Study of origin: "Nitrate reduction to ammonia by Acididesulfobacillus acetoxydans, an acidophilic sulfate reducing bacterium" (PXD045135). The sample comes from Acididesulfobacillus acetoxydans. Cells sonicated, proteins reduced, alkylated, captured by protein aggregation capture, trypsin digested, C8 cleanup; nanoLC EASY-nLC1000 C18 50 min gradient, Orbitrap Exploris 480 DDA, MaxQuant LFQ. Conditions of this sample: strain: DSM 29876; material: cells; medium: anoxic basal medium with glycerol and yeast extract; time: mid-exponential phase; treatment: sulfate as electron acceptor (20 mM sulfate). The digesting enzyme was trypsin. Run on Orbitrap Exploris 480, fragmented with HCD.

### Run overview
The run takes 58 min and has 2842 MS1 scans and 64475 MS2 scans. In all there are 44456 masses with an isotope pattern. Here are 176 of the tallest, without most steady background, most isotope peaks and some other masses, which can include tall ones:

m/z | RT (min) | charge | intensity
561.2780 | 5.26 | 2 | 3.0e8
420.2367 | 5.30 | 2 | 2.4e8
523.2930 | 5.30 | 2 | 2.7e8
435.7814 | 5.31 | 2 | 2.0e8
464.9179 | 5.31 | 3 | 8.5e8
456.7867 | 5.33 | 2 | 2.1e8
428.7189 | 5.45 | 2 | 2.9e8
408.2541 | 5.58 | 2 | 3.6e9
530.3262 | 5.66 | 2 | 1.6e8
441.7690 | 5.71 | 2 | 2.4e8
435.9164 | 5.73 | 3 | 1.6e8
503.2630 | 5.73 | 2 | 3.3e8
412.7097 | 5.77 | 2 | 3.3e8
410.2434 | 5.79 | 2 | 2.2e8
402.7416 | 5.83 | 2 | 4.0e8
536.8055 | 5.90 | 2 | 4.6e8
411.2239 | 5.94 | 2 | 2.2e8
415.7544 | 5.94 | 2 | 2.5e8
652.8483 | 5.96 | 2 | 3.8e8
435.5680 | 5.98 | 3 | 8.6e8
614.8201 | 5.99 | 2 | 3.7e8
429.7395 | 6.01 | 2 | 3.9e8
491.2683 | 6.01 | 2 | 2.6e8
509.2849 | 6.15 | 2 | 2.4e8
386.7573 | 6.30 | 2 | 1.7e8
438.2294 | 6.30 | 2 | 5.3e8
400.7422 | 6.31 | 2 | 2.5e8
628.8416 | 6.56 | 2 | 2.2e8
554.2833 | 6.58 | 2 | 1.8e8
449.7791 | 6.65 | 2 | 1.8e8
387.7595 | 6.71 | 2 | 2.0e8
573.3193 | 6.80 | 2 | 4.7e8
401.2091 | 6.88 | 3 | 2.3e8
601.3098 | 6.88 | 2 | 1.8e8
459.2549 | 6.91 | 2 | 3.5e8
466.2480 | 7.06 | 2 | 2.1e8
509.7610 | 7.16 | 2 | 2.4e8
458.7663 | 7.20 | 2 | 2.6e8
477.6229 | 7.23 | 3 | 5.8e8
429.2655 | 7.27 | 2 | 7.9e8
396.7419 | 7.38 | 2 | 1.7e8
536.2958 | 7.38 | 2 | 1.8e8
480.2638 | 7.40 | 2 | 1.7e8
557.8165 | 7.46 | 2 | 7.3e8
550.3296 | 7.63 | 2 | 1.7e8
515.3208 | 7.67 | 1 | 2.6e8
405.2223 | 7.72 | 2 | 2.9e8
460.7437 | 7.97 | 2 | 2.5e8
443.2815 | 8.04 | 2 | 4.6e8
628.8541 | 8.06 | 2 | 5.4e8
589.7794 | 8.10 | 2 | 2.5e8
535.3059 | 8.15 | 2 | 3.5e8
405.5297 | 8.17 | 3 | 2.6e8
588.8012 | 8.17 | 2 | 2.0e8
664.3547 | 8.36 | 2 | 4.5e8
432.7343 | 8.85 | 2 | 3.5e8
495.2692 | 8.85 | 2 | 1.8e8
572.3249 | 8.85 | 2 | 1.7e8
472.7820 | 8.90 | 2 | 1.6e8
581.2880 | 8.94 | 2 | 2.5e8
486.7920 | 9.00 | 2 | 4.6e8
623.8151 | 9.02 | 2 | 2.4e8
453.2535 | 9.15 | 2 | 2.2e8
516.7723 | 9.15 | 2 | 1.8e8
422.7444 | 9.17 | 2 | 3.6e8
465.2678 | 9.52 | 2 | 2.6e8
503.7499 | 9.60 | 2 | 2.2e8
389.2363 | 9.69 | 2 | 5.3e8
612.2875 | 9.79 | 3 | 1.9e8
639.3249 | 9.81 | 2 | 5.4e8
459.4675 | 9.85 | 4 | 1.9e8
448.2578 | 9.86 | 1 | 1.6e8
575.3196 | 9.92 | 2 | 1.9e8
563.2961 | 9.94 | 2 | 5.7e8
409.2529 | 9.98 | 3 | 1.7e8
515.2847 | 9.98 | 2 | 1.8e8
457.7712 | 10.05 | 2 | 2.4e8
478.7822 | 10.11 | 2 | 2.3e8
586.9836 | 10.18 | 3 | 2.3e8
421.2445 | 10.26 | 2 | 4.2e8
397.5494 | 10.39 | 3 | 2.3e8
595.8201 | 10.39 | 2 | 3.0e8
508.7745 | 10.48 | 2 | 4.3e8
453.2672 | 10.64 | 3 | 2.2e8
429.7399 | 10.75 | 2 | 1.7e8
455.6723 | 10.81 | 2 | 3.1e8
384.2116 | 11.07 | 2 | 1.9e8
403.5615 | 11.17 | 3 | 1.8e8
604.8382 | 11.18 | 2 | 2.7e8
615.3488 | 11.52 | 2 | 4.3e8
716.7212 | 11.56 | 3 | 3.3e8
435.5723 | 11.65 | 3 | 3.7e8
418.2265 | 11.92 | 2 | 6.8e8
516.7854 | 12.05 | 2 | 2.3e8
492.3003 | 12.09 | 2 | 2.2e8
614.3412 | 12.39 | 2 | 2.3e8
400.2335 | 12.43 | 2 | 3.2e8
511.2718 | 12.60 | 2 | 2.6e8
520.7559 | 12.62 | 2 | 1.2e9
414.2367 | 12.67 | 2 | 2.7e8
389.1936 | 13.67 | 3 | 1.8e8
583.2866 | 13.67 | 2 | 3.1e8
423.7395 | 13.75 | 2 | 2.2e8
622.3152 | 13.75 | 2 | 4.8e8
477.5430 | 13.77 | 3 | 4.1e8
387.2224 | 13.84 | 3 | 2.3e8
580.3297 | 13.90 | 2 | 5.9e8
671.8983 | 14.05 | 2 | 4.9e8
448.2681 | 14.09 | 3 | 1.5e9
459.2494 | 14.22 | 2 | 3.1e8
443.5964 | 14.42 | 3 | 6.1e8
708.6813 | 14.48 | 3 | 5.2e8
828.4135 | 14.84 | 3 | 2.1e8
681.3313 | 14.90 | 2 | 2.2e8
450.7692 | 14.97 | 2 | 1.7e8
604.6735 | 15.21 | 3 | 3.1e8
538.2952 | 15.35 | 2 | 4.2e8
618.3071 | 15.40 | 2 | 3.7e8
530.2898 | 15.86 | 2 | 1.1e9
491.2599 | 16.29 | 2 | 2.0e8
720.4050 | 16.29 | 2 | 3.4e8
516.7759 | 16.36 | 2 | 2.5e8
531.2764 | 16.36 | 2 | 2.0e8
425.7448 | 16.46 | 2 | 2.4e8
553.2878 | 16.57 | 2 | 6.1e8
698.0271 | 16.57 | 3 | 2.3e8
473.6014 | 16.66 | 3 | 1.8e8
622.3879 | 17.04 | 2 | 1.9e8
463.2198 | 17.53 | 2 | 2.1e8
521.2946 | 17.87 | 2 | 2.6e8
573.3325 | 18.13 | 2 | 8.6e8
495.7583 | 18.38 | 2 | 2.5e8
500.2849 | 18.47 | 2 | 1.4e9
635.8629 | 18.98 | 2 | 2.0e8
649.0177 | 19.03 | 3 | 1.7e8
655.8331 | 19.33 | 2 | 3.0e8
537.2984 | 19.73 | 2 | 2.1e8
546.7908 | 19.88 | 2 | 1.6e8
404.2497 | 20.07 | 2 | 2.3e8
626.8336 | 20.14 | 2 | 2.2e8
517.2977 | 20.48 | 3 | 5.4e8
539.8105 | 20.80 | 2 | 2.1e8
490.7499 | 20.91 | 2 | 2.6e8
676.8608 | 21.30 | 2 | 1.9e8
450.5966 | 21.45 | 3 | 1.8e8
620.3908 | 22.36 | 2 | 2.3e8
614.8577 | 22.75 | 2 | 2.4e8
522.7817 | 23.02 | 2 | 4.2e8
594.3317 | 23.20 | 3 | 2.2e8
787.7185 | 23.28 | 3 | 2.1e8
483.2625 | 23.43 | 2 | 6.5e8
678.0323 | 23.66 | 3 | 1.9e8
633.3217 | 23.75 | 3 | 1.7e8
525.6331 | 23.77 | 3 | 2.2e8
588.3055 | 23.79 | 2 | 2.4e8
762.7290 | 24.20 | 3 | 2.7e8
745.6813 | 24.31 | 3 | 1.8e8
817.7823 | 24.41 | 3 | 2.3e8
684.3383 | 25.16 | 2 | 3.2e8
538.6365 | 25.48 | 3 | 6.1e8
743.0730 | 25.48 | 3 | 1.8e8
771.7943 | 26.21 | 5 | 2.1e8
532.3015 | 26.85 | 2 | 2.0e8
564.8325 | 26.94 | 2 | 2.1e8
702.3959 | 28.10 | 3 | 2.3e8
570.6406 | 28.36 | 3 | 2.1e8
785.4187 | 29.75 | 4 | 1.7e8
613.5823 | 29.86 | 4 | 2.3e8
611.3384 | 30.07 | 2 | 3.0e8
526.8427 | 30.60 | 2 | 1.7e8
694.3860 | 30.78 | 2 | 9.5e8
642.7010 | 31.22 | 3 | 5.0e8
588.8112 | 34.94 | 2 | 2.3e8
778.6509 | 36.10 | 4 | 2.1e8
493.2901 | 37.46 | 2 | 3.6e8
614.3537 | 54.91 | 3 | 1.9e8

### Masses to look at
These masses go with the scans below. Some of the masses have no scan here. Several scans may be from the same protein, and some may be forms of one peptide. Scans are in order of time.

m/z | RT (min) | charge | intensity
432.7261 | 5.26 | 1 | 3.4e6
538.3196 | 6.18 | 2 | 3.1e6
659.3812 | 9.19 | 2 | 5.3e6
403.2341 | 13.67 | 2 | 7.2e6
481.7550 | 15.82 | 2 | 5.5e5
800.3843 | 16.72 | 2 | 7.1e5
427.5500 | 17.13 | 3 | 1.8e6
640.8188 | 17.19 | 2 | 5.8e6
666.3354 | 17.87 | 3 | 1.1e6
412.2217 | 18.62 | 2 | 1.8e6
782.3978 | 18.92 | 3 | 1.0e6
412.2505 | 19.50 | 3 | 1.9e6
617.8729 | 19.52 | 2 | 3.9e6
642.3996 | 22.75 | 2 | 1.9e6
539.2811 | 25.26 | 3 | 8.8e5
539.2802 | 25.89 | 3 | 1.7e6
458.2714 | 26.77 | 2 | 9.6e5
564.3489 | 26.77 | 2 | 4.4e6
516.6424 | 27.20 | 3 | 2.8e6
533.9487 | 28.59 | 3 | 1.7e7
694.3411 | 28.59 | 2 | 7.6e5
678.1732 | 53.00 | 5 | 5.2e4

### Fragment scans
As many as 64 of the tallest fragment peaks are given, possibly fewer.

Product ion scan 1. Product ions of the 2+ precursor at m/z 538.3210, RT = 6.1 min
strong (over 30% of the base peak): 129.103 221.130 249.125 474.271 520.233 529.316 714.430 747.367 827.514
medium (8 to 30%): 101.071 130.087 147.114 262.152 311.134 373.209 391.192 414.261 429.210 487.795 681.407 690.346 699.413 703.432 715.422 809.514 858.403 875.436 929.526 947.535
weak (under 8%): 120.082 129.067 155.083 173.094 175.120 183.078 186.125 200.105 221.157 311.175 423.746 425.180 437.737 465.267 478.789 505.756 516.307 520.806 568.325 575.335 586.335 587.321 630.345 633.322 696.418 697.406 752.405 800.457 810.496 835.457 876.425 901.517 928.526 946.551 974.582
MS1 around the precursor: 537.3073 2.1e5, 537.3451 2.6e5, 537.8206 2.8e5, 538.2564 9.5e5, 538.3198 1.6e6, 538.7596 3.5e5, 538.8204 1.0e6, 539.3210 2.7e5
Putative peptide: TFLGRKPEK (confident)
Peaks accounted for:
a2	221.13
y7	827.51
y6	714.43
y1-H2O	129.10
p-H2O²⁺	529.32
b2	249.13
y1	147.11
y8²⁺	487.80
b8	929.53
b6	703.43
y7²⁺	414.26
y3	373.21
y1-NH3	130.09
y7-NH3	810.50
y8-H2O²⁺	478.79
imm(F)	120.08
y6-NH3	697.41
b8²⁺	465.27
y6-H2O	696.42
b5	575.34
y8	974.58

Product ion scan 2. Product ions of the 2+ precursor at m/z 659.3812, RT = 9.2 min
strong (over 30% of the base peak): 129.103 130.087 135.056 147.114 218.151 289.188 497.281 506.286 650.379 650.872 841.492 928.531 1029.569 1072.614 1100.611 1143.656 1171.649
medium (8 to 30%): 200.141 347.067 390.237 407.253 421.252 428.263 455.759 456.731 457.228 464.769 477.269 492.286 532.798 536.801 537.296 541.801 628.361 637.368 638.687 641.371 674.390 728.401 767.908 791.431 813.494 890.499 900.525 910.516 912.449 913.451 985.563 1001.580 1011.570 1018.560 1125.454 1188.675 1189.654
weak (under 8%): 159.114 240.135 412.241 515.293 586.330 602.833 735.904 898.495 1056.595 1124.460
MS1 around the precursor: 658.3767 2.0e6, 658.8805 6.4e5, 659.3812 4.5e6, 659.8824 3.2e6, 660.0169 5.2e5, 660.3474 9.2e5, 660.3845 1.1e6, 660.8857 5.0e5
Putative peptide: LGTRVNSLSTAAK (confident)
Peaks accounted for:
b12	1171.65
y1-H2O	129.10
y2	218.15
y1	147.11
b11	1100.61
p-NH3²⁺	650.87
p-H2O²⁺	650.38
b8	841.49
b10-H2O²⁺	506.29
b10	1029.57
a11	1072.61
y3	289.19
a12	1143.66
y1-NH3	130.09
b9	928.53
y4	390.24
b11-H2O²⁺	541.80
y5	477.27
b9-H2O²⁺	455.76
b6	641.37
b7	728.40
b10-H2O	1011.57
y2-H2O	200.14
a10	1001.58
b9-H2O	910.52
b8²⁺	421.25
b9²⁺	464.77
y9	890.50
a8	813.49
y8	791.43
a9	900.53
b4	428.26
b12²⁺	586.33
b8-H2O²⁺	412.24
b10²⁺	515.29
y12²⁺	602.83

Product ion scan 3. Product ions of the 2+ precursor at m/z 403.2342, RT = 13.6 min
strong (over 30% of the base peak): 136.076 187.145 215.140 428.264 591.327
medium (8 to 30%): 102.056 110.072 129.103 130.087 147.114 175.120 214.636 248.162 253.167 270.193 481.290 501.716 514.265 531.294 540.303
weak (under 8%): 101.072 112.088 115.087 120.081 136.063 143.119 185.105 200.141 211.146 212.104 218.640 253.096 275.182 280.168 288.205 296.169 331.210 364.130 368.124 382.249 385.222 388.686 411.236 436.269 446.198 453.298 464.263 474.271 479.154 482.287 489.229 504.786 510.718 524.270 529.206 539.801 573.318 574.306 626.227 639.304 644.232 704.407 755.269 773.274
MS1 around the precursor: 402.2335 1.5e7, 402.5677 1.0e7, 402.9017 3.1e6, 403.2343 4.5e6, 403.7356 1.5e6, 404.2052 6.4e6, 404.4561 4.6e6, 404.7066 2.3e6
Putative peptide: TLYPGVR (confident)
Peaks accounted for:
a2	187.15
y4	428.26
y5	591.33
imm(Y)	136.08
b2	215.14
y1	175.12
b5-H2O	514.27
y4²⁺	214.64
y4-NH3	411.24
y3	331.21
y5-NH3	574.31
y5²⁺	296.17
imm(R-NH3)	112.09
y6	704.41

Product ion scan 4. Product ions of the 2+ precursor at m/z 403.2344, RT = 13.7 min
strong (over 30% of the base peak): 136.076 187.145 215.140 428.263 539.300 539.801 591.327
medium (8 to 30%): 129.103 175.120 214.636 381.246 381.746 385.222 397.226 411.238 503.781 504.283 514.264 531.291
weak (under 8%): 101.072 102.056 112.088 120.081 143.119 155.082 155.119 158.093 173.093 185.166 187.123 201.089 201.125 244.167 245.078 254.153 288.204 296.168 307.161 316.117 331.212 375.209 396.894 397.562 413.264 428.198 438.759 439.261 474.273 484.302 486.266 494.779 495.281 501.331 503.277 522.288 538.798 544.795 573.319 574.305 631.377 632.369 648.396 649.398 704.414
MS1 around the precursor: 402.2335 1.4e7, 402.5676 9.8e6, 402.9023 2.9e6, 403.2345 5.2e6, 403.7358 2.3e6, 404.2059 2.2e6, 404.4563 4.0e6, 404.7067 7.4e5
The same precursor as scan 3 and at about the same time. Recurring here: scan 3's b2, y1, y3, y4, y4²⁺, y5, y5²⁺ and y6.
Putative peptide: TLYPGVR (confident)
Peaks accounted for:
a2	187.15
y4	428.26
y5	591.33
imm(Y)	136.08
b2	215.14
y1	175.12
b5-H2O	514.26
y4²⁺	214.64
y4-NH3	411.24
y5-NH3	574.31
y3	331.21
y5²⁺	296.17
y6	704.41
imm(R-NH3)	112.09
internal PG	155.08
internal PGV	254.15
y1-NH3	158.09

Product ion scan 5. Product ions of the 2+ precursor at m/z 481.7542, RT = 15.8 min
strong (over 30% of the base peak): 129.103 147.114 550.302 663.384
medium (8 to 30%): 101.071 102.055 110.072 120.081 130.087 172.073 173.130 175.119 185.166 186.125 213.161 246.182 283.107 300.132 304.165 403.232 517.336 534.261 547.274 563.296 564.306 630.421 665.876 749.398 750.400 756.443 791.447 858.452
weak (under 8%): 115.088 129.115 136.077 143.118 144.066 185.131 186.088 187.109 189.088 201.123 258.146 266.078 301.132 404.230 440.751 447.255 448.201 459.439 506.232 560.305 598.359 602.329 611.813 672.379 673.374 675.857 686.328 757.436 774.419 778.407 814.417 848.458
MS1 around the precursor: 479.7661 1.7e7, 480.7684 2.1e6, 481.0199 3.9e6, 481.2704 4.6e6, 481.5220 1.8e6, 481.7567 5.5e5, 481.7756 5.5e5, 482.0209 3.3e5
Putative peptide: NGQLFVER (fairly confident)
Peaks accounted for:
y4	550.30
y5	663.38
y1	175.12
y3	403.23
imm(Q)	101.07
imm(F)	120.08
b3	300.13
b3-NH3	283.11
b2	172.07
y2	304.17
y6	791.45
imm(E)	102.06
y7	848.46
imm(R)	129.12
y6-NH3	774.42

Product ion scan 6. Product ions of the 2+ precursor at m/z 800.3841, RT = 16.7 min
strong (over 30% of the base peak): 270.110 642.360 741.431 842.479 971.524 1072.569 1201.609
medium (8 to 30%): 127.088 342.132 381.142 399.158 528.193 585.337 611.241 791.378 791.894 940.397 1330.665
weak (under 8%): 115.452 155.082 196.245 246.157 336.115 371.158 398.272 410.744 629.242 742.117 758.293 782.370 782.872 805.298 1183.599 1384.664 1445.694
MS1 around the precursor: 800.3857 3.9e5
Putative peptide: GPDEETETVGPEIAR (confident)
Peaks accounted for:
y6	642.36
y10	1072.57
y8	842.48
y9	971.52
y11	1201.61
y7	741.43
b3	270.11
y5	585.34
a2	127.09
y12	1330.67
p-H2O²⁺	791.38
internal PDE	342.13
b6-H2O	611.24
b5	528.19
b4	399.16
b4-H2O	381.14
b9-H2O	940.40
b2	155.08
b6	629.24
b7	758.29
y2	246.16
y11-H2O	1183.60
y13	1445.69
a4	371.16

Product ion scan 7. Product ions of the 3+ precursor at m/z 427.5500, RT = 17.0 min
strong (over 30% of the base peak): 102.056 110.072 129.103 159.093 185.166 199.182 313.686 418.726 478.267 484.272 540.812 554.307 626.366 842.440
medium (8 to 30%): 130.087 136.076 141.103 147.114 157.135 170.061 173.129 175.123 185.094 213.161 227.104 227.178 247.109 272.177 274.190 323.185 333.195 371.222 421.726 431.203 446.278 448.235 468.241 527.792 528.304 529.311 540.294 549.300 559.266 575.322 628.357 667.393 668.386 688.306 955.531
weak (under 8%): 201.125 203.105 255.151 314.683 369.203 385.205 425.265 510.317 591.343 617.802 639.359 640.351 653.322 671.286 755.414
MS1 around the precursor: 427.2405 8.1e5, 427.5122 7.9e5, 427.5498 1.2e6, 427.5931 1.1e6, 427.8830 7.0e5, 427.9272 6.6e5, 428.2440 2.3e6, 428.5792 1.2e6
Putative peptide: EYRQEELWK (confident)
Peaks accounted for:
imm(W)	159.09
a1	102.06
y1-H2O	129.10
y2	333.20
y1	147.11
y1-NH3	130.09
b3-H2O	431.20
b4-H2O	559.27
imm(Y)	136.08
y3	446.28
b5-H2O	688.31
y4	575.32

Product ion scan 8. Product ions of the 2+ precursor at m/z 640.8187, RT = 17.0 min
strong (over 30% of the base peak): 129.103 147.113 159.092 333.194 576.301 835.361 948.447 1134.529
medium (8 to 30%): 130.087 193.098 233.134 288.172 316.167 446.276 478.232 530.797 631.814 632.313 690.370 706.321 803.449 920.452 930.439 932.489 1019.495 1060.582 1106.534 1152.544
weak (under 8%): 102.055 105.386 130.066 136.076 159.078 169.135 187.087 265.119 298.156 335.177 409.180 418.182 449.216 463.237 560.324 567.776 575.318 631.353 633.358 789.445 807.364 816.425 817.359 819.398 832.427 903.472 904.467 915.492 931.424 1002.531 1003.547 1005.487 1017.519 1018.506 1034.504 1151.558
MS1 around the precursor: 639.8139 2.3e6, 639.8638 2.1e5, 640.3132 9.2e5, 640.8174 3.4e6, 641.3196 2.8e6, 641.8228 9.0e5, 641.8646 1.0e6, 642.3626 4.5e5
The same neutral mass as scan 7, in a different charge state and at about the same time. Recurring here: scan 7's y1, y2, y3 and y4.
Putative peptide: EYRQEELWK (confident)
Peaks accounted for:
b7	948.45
imm(W)	159.09
b6	835.36
y1-H2O	129.10
y1	147.11
b8	1134.53
y2	333.19
y8²⁺	576.30
p-NH3²⁺	632.31
y1-NH3	130.09
p-H2O²⁺	631.81
a8	1106.53
a7	920.45
b5	706.32
y3	446.28
y2-NH3	316.17
b7-H2O	930.44
a6	807.36
y4	575.32
b7-NH3	931.42
b6-H2O	817.36
imm(Y)	136.08
a1	102.06
a2	265.12
b8²⁺	567.78
y6	832.43
b6²⁺	418.18
b3	449.22
b6-H2O²⁺	409.18

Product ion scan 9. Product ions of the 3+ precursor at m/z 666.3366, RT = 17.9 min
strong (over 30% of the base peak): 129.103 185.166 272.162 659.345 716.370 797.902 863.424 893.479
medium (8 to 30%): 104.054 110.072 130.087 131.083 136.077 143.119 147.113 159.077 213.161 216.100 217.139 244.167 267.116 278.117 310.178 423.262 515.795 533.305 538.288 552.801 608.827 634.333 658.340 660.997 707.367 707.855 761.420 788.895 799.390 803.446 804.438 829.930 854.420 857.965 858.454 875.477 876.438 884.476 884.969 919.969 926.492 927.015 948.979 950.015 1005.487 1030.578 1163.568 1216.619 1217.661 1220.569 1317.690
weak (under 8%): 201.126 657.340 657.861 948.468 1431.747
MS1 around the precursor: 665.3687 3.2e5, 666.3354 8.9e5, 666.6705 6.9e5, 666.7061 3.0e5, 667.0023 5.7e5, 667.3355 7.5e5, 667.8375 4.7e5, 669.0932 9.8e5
Putative peptide: TGIMYNTGEGGLHKDLYK (confident)
Peaks accounted for:
y14²⁺	797.90
y15²⁺	863.42
b3	272.16
y13²⁺	716.37
y12²⁺	659.35
y1-H2O	129.10
b2	159.08
y13-NH3²⁺	707.86
y1	147.11
y11	1216.62
imm(M)	104.05
y2	310.18
y14-H2O²⁺	788.90
y13-H2O²⁺	707.37
y12	1317.69
imm(Y)	136.08
y11²⁺	608.83
y15-H2O²⁺	854.42
y4	538.29
y9	1030.58
y6	803.45
internal YN	278.12
imm(H)	110.07
y16²⁺	919.97
y1-NH3	130.09
internal NT	216.10
a3	244.17
a2	131.08
y3	423.26
y9²⁺	515.80
y13	1431.75
y17²⁺	948.47
Apparently also in the isolation window: IGGTEDDISVTAR/2 at m/z 667.34, with y5 533.31, y7 761.42, y9 1005.49, y11 1163.57

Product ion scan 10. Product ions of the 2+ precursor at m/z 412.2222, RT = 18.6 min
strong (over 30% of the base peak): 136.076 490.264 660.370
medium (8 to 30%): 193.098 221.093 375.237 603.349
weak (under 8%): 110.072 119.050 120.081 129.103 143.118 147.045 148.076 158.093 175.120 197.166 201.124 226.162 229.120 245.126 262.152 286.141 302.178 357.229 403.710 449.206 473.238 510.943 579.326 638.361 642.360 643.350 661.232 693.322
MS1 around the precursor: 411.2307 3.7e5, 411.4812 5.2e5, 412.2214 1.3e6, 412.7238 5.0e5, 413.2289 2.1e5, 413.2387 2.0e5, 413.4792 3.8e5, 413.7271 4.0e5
Putative peptide: GYLVESR (tentative) or YGLVESR (doubtful)
These differ by one swap of neighbours.
Peaks accounted for (top candidate):
imm(Y)	136.08
y4	490.26
y5	603.35
b2	221.09
a2	193.10
y1	175.12
y2	262.15
y2-NH3	245.13
internal VE	229.12
internal VE-CO	201.12
y4-NH3	473.24
y1-NH3	158.09
y5²⁺	302.18
p-NH3²⁺	403.71

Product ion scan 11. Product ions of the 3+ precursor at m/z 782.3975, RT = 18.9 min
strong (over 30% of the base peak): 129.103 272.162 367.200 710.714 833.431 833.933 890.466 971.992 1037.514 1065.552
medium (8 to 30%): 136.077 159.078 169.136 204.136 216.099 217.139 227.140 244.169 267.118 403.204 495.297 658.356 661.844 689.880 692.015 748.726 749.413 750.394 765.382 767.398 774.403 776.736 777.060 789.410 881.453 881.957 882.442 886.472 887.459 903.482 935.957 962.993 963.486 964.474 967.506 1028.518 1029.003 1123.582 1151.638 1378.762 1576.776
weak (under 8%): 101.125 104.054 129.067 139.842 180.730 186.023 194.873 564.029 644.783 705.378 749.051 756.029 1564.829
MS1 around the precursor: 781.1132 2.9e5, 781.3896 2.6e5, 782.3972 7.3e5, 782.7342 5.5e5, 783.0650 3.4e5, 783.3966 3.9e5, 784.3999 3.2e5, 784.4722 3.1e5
Compared with scan 9, the neutral mass is about 348.18 Da heavier. The peaks in common include that scan's b2 and b3. Moved by the same mass: that scan's y1 to 495.30 (y4 here), y2 to 658.36 (y5 here), y4 to 886.47 (y7 here), y6 to 1151.64 (y9 here), y9 to 1378.76 (y12 here).
Putative peptide: TGIMYNTGEGGLHKDLYKYGK (confident)
Peaks accounted for:
y18²⁺	1037.51
y17²⁺	971.99
b3	272.16
y16²⁺	890.47
y3	367.20
y15²⁺ iso1	833.93
y1-H2O	129.10
y15²⁺	833.43
b2	159.08
y17-NH3²⁺	963.49
y16-NH3²⁺	881.96
y18-NH3²⁺	1029.00
internal NT	216.10
y2	204.14
y7	886.47
imm(Y)	136.08
y4	495.30
y14-NH3²⁺	774.40
y16-H2O²⁺	881.45
y12²⁺	689.88
y9	1151.64
y18³⁺	692.02
y18-H2O²⁺	1028.52
b4	403.20
y17-H2O²⁺	962.99
y5	658.36
y12	1378.76
a3	244.17
y14	1564.83
imm(M)	104.05

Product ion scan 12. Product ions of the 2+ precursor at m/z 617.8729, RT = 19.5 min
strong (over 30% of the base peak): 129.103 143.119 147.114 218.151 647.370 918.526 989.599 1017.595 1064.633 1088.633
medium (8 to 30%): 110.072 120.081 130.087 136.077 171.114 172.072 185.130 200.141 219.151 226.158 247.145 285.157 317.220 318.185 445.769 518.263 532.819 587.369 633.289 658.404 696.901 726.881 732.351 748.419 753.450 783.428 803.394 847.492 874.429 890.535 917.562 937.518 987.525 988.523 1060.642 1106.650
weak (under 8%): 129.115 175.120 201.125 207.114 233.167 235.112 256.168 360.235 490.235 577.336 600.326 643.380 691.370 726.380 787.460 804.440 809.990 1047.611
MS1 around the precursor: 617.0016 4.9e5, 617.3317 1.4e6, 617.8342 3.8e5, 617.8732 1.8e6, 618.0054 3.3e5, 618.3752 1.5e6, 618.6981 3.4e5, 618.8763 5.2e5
Putative peptide: AVFIRAPYVAK (confident)
Peaks accounted for:
y1-H2O	129.10
b8	918.53
b9	1017.60
y2	218.15
y1	147.11
b10	1088.63
a9	989.60
a2	143.12
y9	1064.63
imm(F)	120.08
y1-NH3	130.09
internal VF	247.15
y9²⁺	532.82
internal VF-CO	219.15
b2	171.11
a10	1060.64
y2-H2O	200.14
b5	587.37
b6	658.40
imm(Y)	136.08
y8	917.56
a8	890.54
y3	317.22
b3	318.19
y2-NH3	201.13
y5	577.34
imm(R)	129.12
y9-NH3	1047.61

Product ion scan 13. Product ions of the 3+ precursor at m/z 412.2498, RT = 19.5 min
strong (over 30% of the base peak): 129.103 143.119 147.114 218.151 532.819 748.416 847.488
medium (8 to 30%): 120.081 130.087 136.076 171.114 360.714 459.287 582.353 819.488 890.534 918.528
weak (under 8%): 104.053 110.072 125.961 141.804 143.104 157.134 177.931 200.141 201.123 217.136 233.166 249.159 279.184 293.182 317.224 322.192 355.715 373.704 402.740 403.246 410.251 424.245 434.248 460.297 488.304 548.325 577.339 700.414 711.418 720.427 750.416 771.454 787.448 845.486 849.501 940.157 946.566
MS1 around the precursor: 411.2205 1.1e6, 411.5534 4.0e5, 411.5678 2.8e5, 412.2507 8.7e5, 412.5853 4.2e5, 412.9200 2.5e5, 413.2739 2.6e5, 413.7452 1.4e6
Same neutral mass as scan 12, in a different charge state and at about the same time. The peaks in common include that scan's b2, b8, y1, y2, y3, y5 and y9²⁺.
Putative peptide: AVFIRAPYVAK (confident)
Peaks accounted for:
a2	143.12
y9²⁺	532.82
y1-H2O	129.10
y1	147.11
y2	218.15
imm(F)	120.08
b2	171.11
b8	918.53
y1-NH3	130.09
imm(Y)	136.08
y8²⁺	459.29
a8	890.53
y10²⁺	582.35
y2-H2O	200.14
internal FIRA	488.30
y7²⁺	402.74
y7-NH3	787.45
y3	317.22
y5	577.34
y2-NH3	201.12

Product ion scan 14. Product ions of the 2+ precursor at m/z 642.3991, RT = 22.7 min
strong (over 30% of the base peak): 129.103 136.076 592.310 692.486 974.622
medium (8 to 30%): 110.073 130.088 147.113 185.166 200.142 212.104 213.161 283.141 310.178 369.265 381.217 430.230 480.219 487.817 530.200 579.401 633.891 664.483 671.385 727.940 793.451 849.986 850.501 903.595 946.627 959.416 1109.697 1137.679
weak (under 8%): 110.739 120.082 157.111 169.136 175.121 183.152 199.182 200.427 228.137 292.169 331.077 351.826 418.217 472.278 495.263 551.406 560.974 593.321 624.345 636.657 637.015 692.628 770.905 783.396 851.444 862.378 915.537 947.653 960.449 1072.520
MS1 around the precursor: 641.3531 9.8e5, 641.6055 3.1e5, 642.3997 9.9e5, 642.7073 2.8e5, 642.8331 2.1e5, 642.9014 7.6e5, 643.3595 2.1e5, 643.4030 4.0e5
Putative peptide: RVLPILPNAYK (confident)
Peaks accounted for:
b6	692.49
b9	974.62
y1-H2O	129.10
y5	592.31
imm(Y)	136.08
internal PN	212.10
y1	147.11
y2	310.18
b10	1137.68
a9	946.63
internal PNA	283.14
internal VL	213.16
b5	579.40
p-NH3²⁺	633.89
internal VL-CO	185.17
y1-NH3	130.09
b8	903.60
b9²⁺	487.82
a10	1109.70
b3	369.27
y3	381.22
y8	915.54
y2-H2O	292.17
a5	551.41
y4	495.26

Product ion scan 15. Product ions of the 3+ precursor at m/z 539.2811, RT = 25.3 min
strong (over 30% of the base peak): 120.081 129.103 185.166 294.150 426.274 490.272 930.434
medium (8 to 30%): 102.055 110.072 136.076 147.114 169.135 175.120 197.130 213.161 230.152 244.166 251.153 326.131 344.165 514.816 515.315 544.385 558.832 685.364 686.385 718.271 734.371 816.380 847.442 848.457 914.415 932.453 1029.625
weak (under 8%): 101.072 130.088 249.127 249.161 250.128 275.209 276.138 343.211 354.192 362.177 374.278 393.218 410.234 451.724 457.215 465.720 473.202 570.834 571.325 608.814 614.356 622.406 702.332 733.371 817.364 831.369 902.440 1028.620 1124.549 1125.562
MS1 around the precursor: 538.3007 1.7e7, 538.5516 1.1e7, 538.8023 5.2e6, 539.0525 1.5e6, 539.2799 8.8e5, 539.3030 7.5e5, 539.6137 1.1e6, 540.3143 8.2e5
Putative peptide: VIGMHFMNPVPVM[+15.9949]K (confident)
Peaks accounted for:
y4	490.27
b8	930.43
y4-CH4SO	426.27
a2	185.17
imm(F)	120.08
y1-H2O	129.10
y2	294.15
imm(H)	110.07
internal PV-CO	169.14
y2-CH4SO	230.15
internal GMH	326.13
y6	686.39
internal PVM[+15.9949]	344.17
y1	147.11
internal PV	197.13
b2	213.16
b7	816.38
b8²⁺	465.72
internal GMHF	473.20
y3	393.22
a8	902.44
y2-H2O	276.14
b8-NH3²⁺	457.22
y1-NH3	130.09
y12²⁺	702.33

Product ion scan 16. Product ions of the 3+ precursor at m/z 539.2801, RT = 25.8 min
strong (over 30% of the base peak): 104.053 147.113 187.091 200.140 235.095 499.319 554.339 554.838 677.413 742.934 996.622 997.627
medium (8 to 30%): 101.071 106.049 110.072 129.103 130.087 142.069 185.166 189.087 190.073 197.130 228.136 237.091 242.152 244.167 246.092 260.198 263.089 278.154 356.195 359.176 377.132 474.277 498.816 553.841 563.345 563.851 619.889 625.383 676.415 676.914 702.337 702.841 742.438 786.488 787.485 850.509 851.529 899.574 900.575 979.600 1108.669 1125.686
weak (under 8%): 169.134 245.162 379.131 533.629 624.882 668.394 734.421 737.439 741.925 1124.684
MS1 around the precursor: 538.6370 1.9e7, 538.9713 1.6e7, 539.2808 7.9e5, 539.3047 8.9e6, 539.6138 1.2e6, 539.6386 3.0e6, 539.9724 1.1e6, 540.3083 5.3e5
Putative peptide: VIGMHFM[+15.9949]NPVPVMK (leaning) or VIGM[+15.9949]HFMNPVPVMK (doubtful)
These differ only in where the modification sits.
Peaks accounted for (top candidate):
imm(M)	104.05
y1	147.11
a2	185.17
y4	474.28
y1-H2O	129.10
y2	278.15
y1-NH3	130.09
imm(H)	110.07
y12²⁺ iso1	702.84
y12²⁺	702.34

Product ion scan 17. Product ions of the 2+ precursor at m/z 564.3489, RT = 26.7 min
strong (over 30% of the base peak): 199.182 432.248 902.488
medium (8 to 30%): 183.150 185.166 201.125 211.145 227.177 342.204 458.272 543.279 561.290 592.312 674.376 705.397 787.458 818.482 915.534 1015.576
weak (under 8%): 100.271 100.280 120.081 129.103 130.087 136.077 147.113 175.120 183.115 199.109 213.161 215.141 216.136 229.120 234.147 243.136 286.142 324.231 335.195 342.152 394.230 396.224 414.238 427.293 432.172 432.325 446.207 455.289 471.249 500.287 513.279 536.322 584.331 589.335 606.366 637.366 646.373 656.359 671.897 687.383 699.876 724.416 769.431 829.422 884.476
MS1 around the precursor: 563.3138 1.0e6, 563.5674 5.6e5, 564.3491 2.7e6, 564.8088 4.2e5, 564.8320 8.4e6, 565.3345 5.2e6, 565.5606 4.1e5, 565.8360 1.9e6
Compared with scan 14, this peptide measures about 156.10 Da lighter. Shared peaks include that scan's y1, y5 and y8. Shifted by that mass: that scan's b3 to 213.16 (b2 here).
Putative peptide: VLPILPNAYK (confident)
Peaks accounted for:
y6	705.40
y5	592.31
y8²⁺	458.27
y8	915.53
a2	185.17
y7	818.48
y1-H2O	129.10
b2	213.16
imm(Y)	136.08
y1	147.11
y1-NH3	130.09
Apparently also in the isolation window: LIDILEPTSK/2 at m/z 564.83, with b2 227.18, y2 234.15, y3 335.20, b3 342.20, y4 432.25, b4 455.29, y5 561.29, y6 674.38, y7 787.46, y8 902.49, y9 1015.58

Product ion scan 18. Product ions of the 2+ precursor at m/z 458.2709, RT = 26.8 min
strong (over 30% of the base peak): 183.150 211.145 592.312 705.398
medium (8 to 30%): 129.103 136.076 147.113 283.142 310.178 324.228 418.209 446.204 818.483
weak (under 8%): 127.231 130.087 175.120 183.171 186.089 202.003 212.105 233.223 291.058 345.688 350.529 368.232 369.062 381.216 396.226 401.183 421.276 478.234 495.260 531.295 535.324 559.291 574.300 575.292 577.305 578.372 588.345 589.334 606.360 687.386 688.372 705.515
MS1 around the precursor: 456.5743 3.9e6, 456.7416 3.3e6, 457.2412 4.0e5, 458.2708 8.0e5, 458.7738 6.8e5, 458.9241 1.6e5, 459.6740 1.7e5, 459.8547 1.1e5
Compared with scan 17, this peptide measures about 212.16 Da lighter. The two peak together, so the shorter may have broken off the longer in the ion source. Recurring here: scan 17's y1, y5, y6 and y7.
Putative peptide: PILPNAYK (confident)
Peaks accounted for:
a2	183.15
y5	592.31
y6	705.40
b2	211.15
y7	818.48
internal PNA	283.14
imm(Y)	136.08
internal PNAY	446.20
y1-H2O	129.10
y1	147.11
b3	324.23
y2	310.18
internal LPNA	396.23
internal PN	212.11
y4	495.26
y1-NH3	130.09
y3	381.22
b6	606.36
y5-NH3	575.29
y6-NH3	688.37
b6-NH3	589.33
y4-NH3	478.23
b5	535.32
a6	578.37
internal NA	186.09

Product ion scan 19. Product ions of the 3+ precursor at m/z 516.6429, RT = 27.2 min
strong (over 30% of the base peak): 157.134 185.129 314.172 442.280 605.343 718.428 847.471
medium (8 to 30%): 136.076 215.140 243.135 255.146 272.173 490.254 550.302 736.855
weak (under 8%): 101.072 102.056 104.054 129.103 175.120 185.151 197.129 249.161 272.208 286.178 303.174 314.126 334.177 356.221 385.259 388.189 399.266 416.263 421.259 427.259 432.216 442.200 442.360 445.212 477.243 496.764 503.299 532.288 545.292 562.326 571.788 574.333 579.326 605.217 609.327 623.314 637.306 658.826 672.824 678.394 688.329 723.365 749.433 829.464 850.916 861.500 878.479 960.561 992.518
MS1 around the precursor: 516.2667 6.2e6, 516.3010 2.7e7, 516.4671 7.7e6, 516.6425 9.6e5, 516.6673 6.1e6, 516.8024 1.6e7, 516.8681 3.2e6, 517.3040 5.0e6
Putative peptide: IAAVHNIAAIASGIAR (fairly confident)
Peaks accounted for:
a2	157.13
b2	185.13
y1	175.12
b15-H2O²⁺	678.39
y6	574.33
y5	503.30
b9	861.50
y4	416.26
Apparently also in the isolation window: ALELYGIPR/2 at m/z 516.30, with y2 272.17, b3 314.17, y3 385.26, b4 427.26, y4 442.28, y5 605.34, y6 718.43, y7 847.47, y8 960.56

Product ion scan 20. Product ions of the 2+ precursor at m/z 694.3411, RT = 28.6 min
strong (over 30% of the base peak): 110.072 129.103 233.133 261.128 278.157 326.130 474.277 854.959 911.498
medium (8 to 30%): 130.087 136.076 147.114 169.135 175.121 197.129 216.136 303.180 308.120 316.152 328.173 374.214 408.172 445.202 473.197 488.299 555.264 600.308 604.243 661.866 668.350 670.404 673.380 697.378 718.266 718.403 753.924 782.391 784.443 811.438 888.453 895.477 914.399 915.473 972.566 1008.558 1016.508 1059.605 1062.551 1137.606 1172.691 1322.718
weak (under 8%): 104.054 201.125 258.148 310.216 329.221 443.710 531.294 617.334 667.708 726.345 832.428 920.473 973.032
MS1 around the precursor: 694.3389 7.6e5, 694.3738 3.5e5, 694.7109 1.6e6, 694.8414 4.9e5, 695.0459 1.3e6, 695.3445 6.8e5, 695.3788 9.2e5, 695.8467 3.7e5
Putative peptide: GMHFMNPVPVMK (confident)
Peaks accounted for:
y4	474.28
y1-H2O	129.10
b3	326.13
imm(H)	110.07
y2	278.16
y2-NH3	261.13
b8	914.40
y8	915.47
y9	1062.55
y10²⁺	600.31
y6	670.40
y1	147.11
b3-H2O	308.12
b7²⁺	408.17
b4	473.20
b5	604.24
y7	784.44
internal PVM	328.17
a4	445.20
y1-NH3	130.09
imm(M)	104.05

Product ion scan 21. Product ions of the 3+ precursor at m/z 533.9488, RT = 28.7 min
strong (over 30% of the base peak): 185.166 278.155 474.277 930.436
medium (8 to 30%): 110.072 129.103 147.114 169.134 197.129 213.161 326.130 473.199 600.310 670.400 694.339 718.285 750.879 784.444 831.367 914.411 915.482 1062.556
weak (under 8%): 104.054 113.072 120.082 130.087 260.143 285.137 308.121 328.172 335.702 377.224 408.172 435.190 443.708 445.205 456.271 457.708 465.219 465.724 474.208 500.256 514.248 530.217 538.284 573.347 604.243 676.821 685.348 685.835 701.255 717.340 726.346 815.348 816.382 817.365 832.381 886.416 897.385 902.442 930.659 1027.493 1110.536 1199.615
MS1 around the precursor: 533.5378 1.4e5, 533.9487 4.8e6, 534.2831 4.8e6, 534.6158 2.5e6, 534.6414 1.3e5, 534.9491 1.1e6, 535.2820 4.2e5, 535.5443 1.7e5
Compared with scan 15, the neutral mass is about 16.00 Da lighter. Recurring here: that scan's b2, b8, b8²⁺ and y1. Moved by the same mass, divided by the ion's charge: that scan's y2 to 278.16, y3 to 377.22, y4 to 474.28, y6 to 670.40, y12²⁺ to 694.34.
Putative peptide: VIGMHFMNPVPVMK (confident)
Peaks accounted for:
y4	474.28
a2	185.17
y2	278.16
b8	930.44
y12²⁺	694.34
internal PV	197.13
internal GMH	326.13
y6	670.40
internal PV-CO	169.13
imm(H)	110.07
y10²⁺	600.31
b2	213.16
y8	915.48
y9	1062.56
y13²⁺	750.88
internal GMHF	473.20
y1	147.11
y1-H2O	129.10
y7	784.44
imm(M)	104.05
imm(F)	120.08
internal PVM	328.17
internal HF	285.14
b6	685.35
b8²⁺	465.72
y12-NH3²⁺	685.84
b5	538.28
b9	1027.49
y3	377.22
y1-NH3	130.09
b9²⁺	514.25
y5	573.35
a8	902.44
internal HFMN	530.22
y6²⁺	335.70
y2-H2O	260.14
y10	1199.62

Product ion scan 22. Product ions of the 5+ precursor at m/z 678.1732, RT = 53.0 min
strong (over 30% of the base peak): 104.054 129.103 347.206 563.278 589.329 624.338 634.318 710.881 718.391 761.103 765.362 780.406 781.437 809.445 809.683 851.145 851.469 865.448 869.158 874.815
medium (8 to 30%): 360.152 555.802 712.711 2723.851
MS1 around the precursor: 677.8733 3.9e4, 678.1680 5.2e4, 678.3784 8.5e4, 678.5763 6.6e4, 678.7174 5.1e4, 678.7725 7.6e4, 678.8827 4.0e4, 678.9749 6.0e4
Putative peptide: no reliable match

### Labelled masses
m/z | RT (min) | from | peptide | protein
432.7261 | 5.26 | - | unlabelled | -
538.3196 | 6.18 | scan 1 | TFLGRKPEK | glutamate synthase (NADPH) (A0A8S0W2H4)
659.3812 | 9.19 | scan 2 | LGTRVNSLSTAAK | NADH-dependent phenylglyoxylate dehydrogenase subunit epsilon (A0A8S0X4C0)
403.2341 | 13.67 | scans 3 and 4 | TLYPGVR | NADH-dependent phenylglyoxylate dehydrogenase subunit epsilon (A0A8S0X4C0)
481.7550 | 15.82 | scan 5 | NGQLFVER | minC
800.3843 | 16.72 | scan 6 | GPDEETETVGPEIAR | minC
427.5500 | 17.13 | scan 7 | EYRQEELWK | NADH-dependent phenylglyoxylate dehydrogenase subunit epsilon (A0A8S0X4C0)
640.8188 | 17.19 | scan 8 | EYRQEELWK | NADH-dependent phenylglyoxylate dehydrogenase subunit epsilon (A0A8S0X4C0)
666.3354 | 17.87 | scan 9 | TGIMYNTGEGGLHKDLYK | glutamate synthase (NADPH) (A0A8S0W2H4)
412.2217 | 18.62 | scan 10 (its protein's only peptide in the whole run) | GYLVESR (uncertain) | Transcriptional regulator CtsR (A0A8S0X3F1), if the peptide is right (rests on one peptide)
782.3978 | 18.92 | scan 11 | TGIMYNTGEGGLHKDLYKYGK | glutamate synthase (NADPH) (A0A8S0W2H4)
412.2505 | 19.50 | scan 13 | AVFIRAPYVAK | pdxT
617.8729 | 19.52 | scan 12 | AVFIRAPYVAK | pdxT
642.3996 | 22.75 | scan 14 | RVLPILPNAYK | NADH-dependent phenylglyoxylate dehydrogenase subunit epsilon (A0A8S0X4C0)
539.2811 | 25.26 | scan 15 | VIGMHFMNPVPVM[+15.9949]K | 3-hydroxybutyryl-CoA dehydrogenase (A0A8S0WMD1)
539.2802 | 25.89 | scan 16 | VIGMHFM[+15.9949]NPVPVMK (site uncertain) | 3-hydroxybutyryl-CoA dehydrogenase (A0A8S0WMD1)
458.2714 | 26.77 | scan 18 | PILPNAYK | NADH-dependent phenylglyoxylate dehydrogenase subunit epsilon (A0A8S0X4C0)
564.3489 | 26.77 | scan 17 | VLPILPNAYK | NADH-dependent phenylglyoxylate dehydrogenase subunit epsilon (A0A8S0X4C0)
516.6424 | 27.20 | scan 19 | IAAVHNIAAIASGIAR | glutamate synthase (NADPH) (A0A8S0W2H4)
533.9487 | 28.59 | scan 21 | VIGMHFMNPVPVMK | 3-hydroxybutyryl-CoA dehydrogenase (A0A8S0WMD1)
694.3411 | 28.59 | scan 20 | GMHFMNPVPVMK | 3-hydroxybutyryl-CoA dehydrogenase (A0A8S0WMD1)
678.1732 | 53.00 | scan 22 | unlabelled | -

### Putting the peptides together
- Scans 1, 9, 11 and 19: 4 peptides of glutamate synthase (NADPH) (DEACI_1341, A0A8S0W2H4). These scans cover residues 138-146, 193-213 and 310-325 of its 500 residues.
- Scans 2, 3, 4, 7, 8, 14, 17 and 18: 6 peptides of NADH-dependent phenylglyoxylate dehydrogenase subunit epsilon (DEACI_1343, A0A8S0X4C0). These scans cover residues 74-86, 137-143, 287-297 and 410-418 of its 426 residues.
- Scans 5 and 6: 2 peptides of Probable septum site-determining protein MinC (minC, A0A8S0WKK3). These scans cover residues 189-203 and 206-213 of its 224 residues.
- Scans 15, 16, 20 and 21: 2 peptides of 3-hydroxybutyryl-CoA dehydrogenase (DEACI_1117, A0A8S0WMD1). These scans cover residues 134-147 of its 279 residues.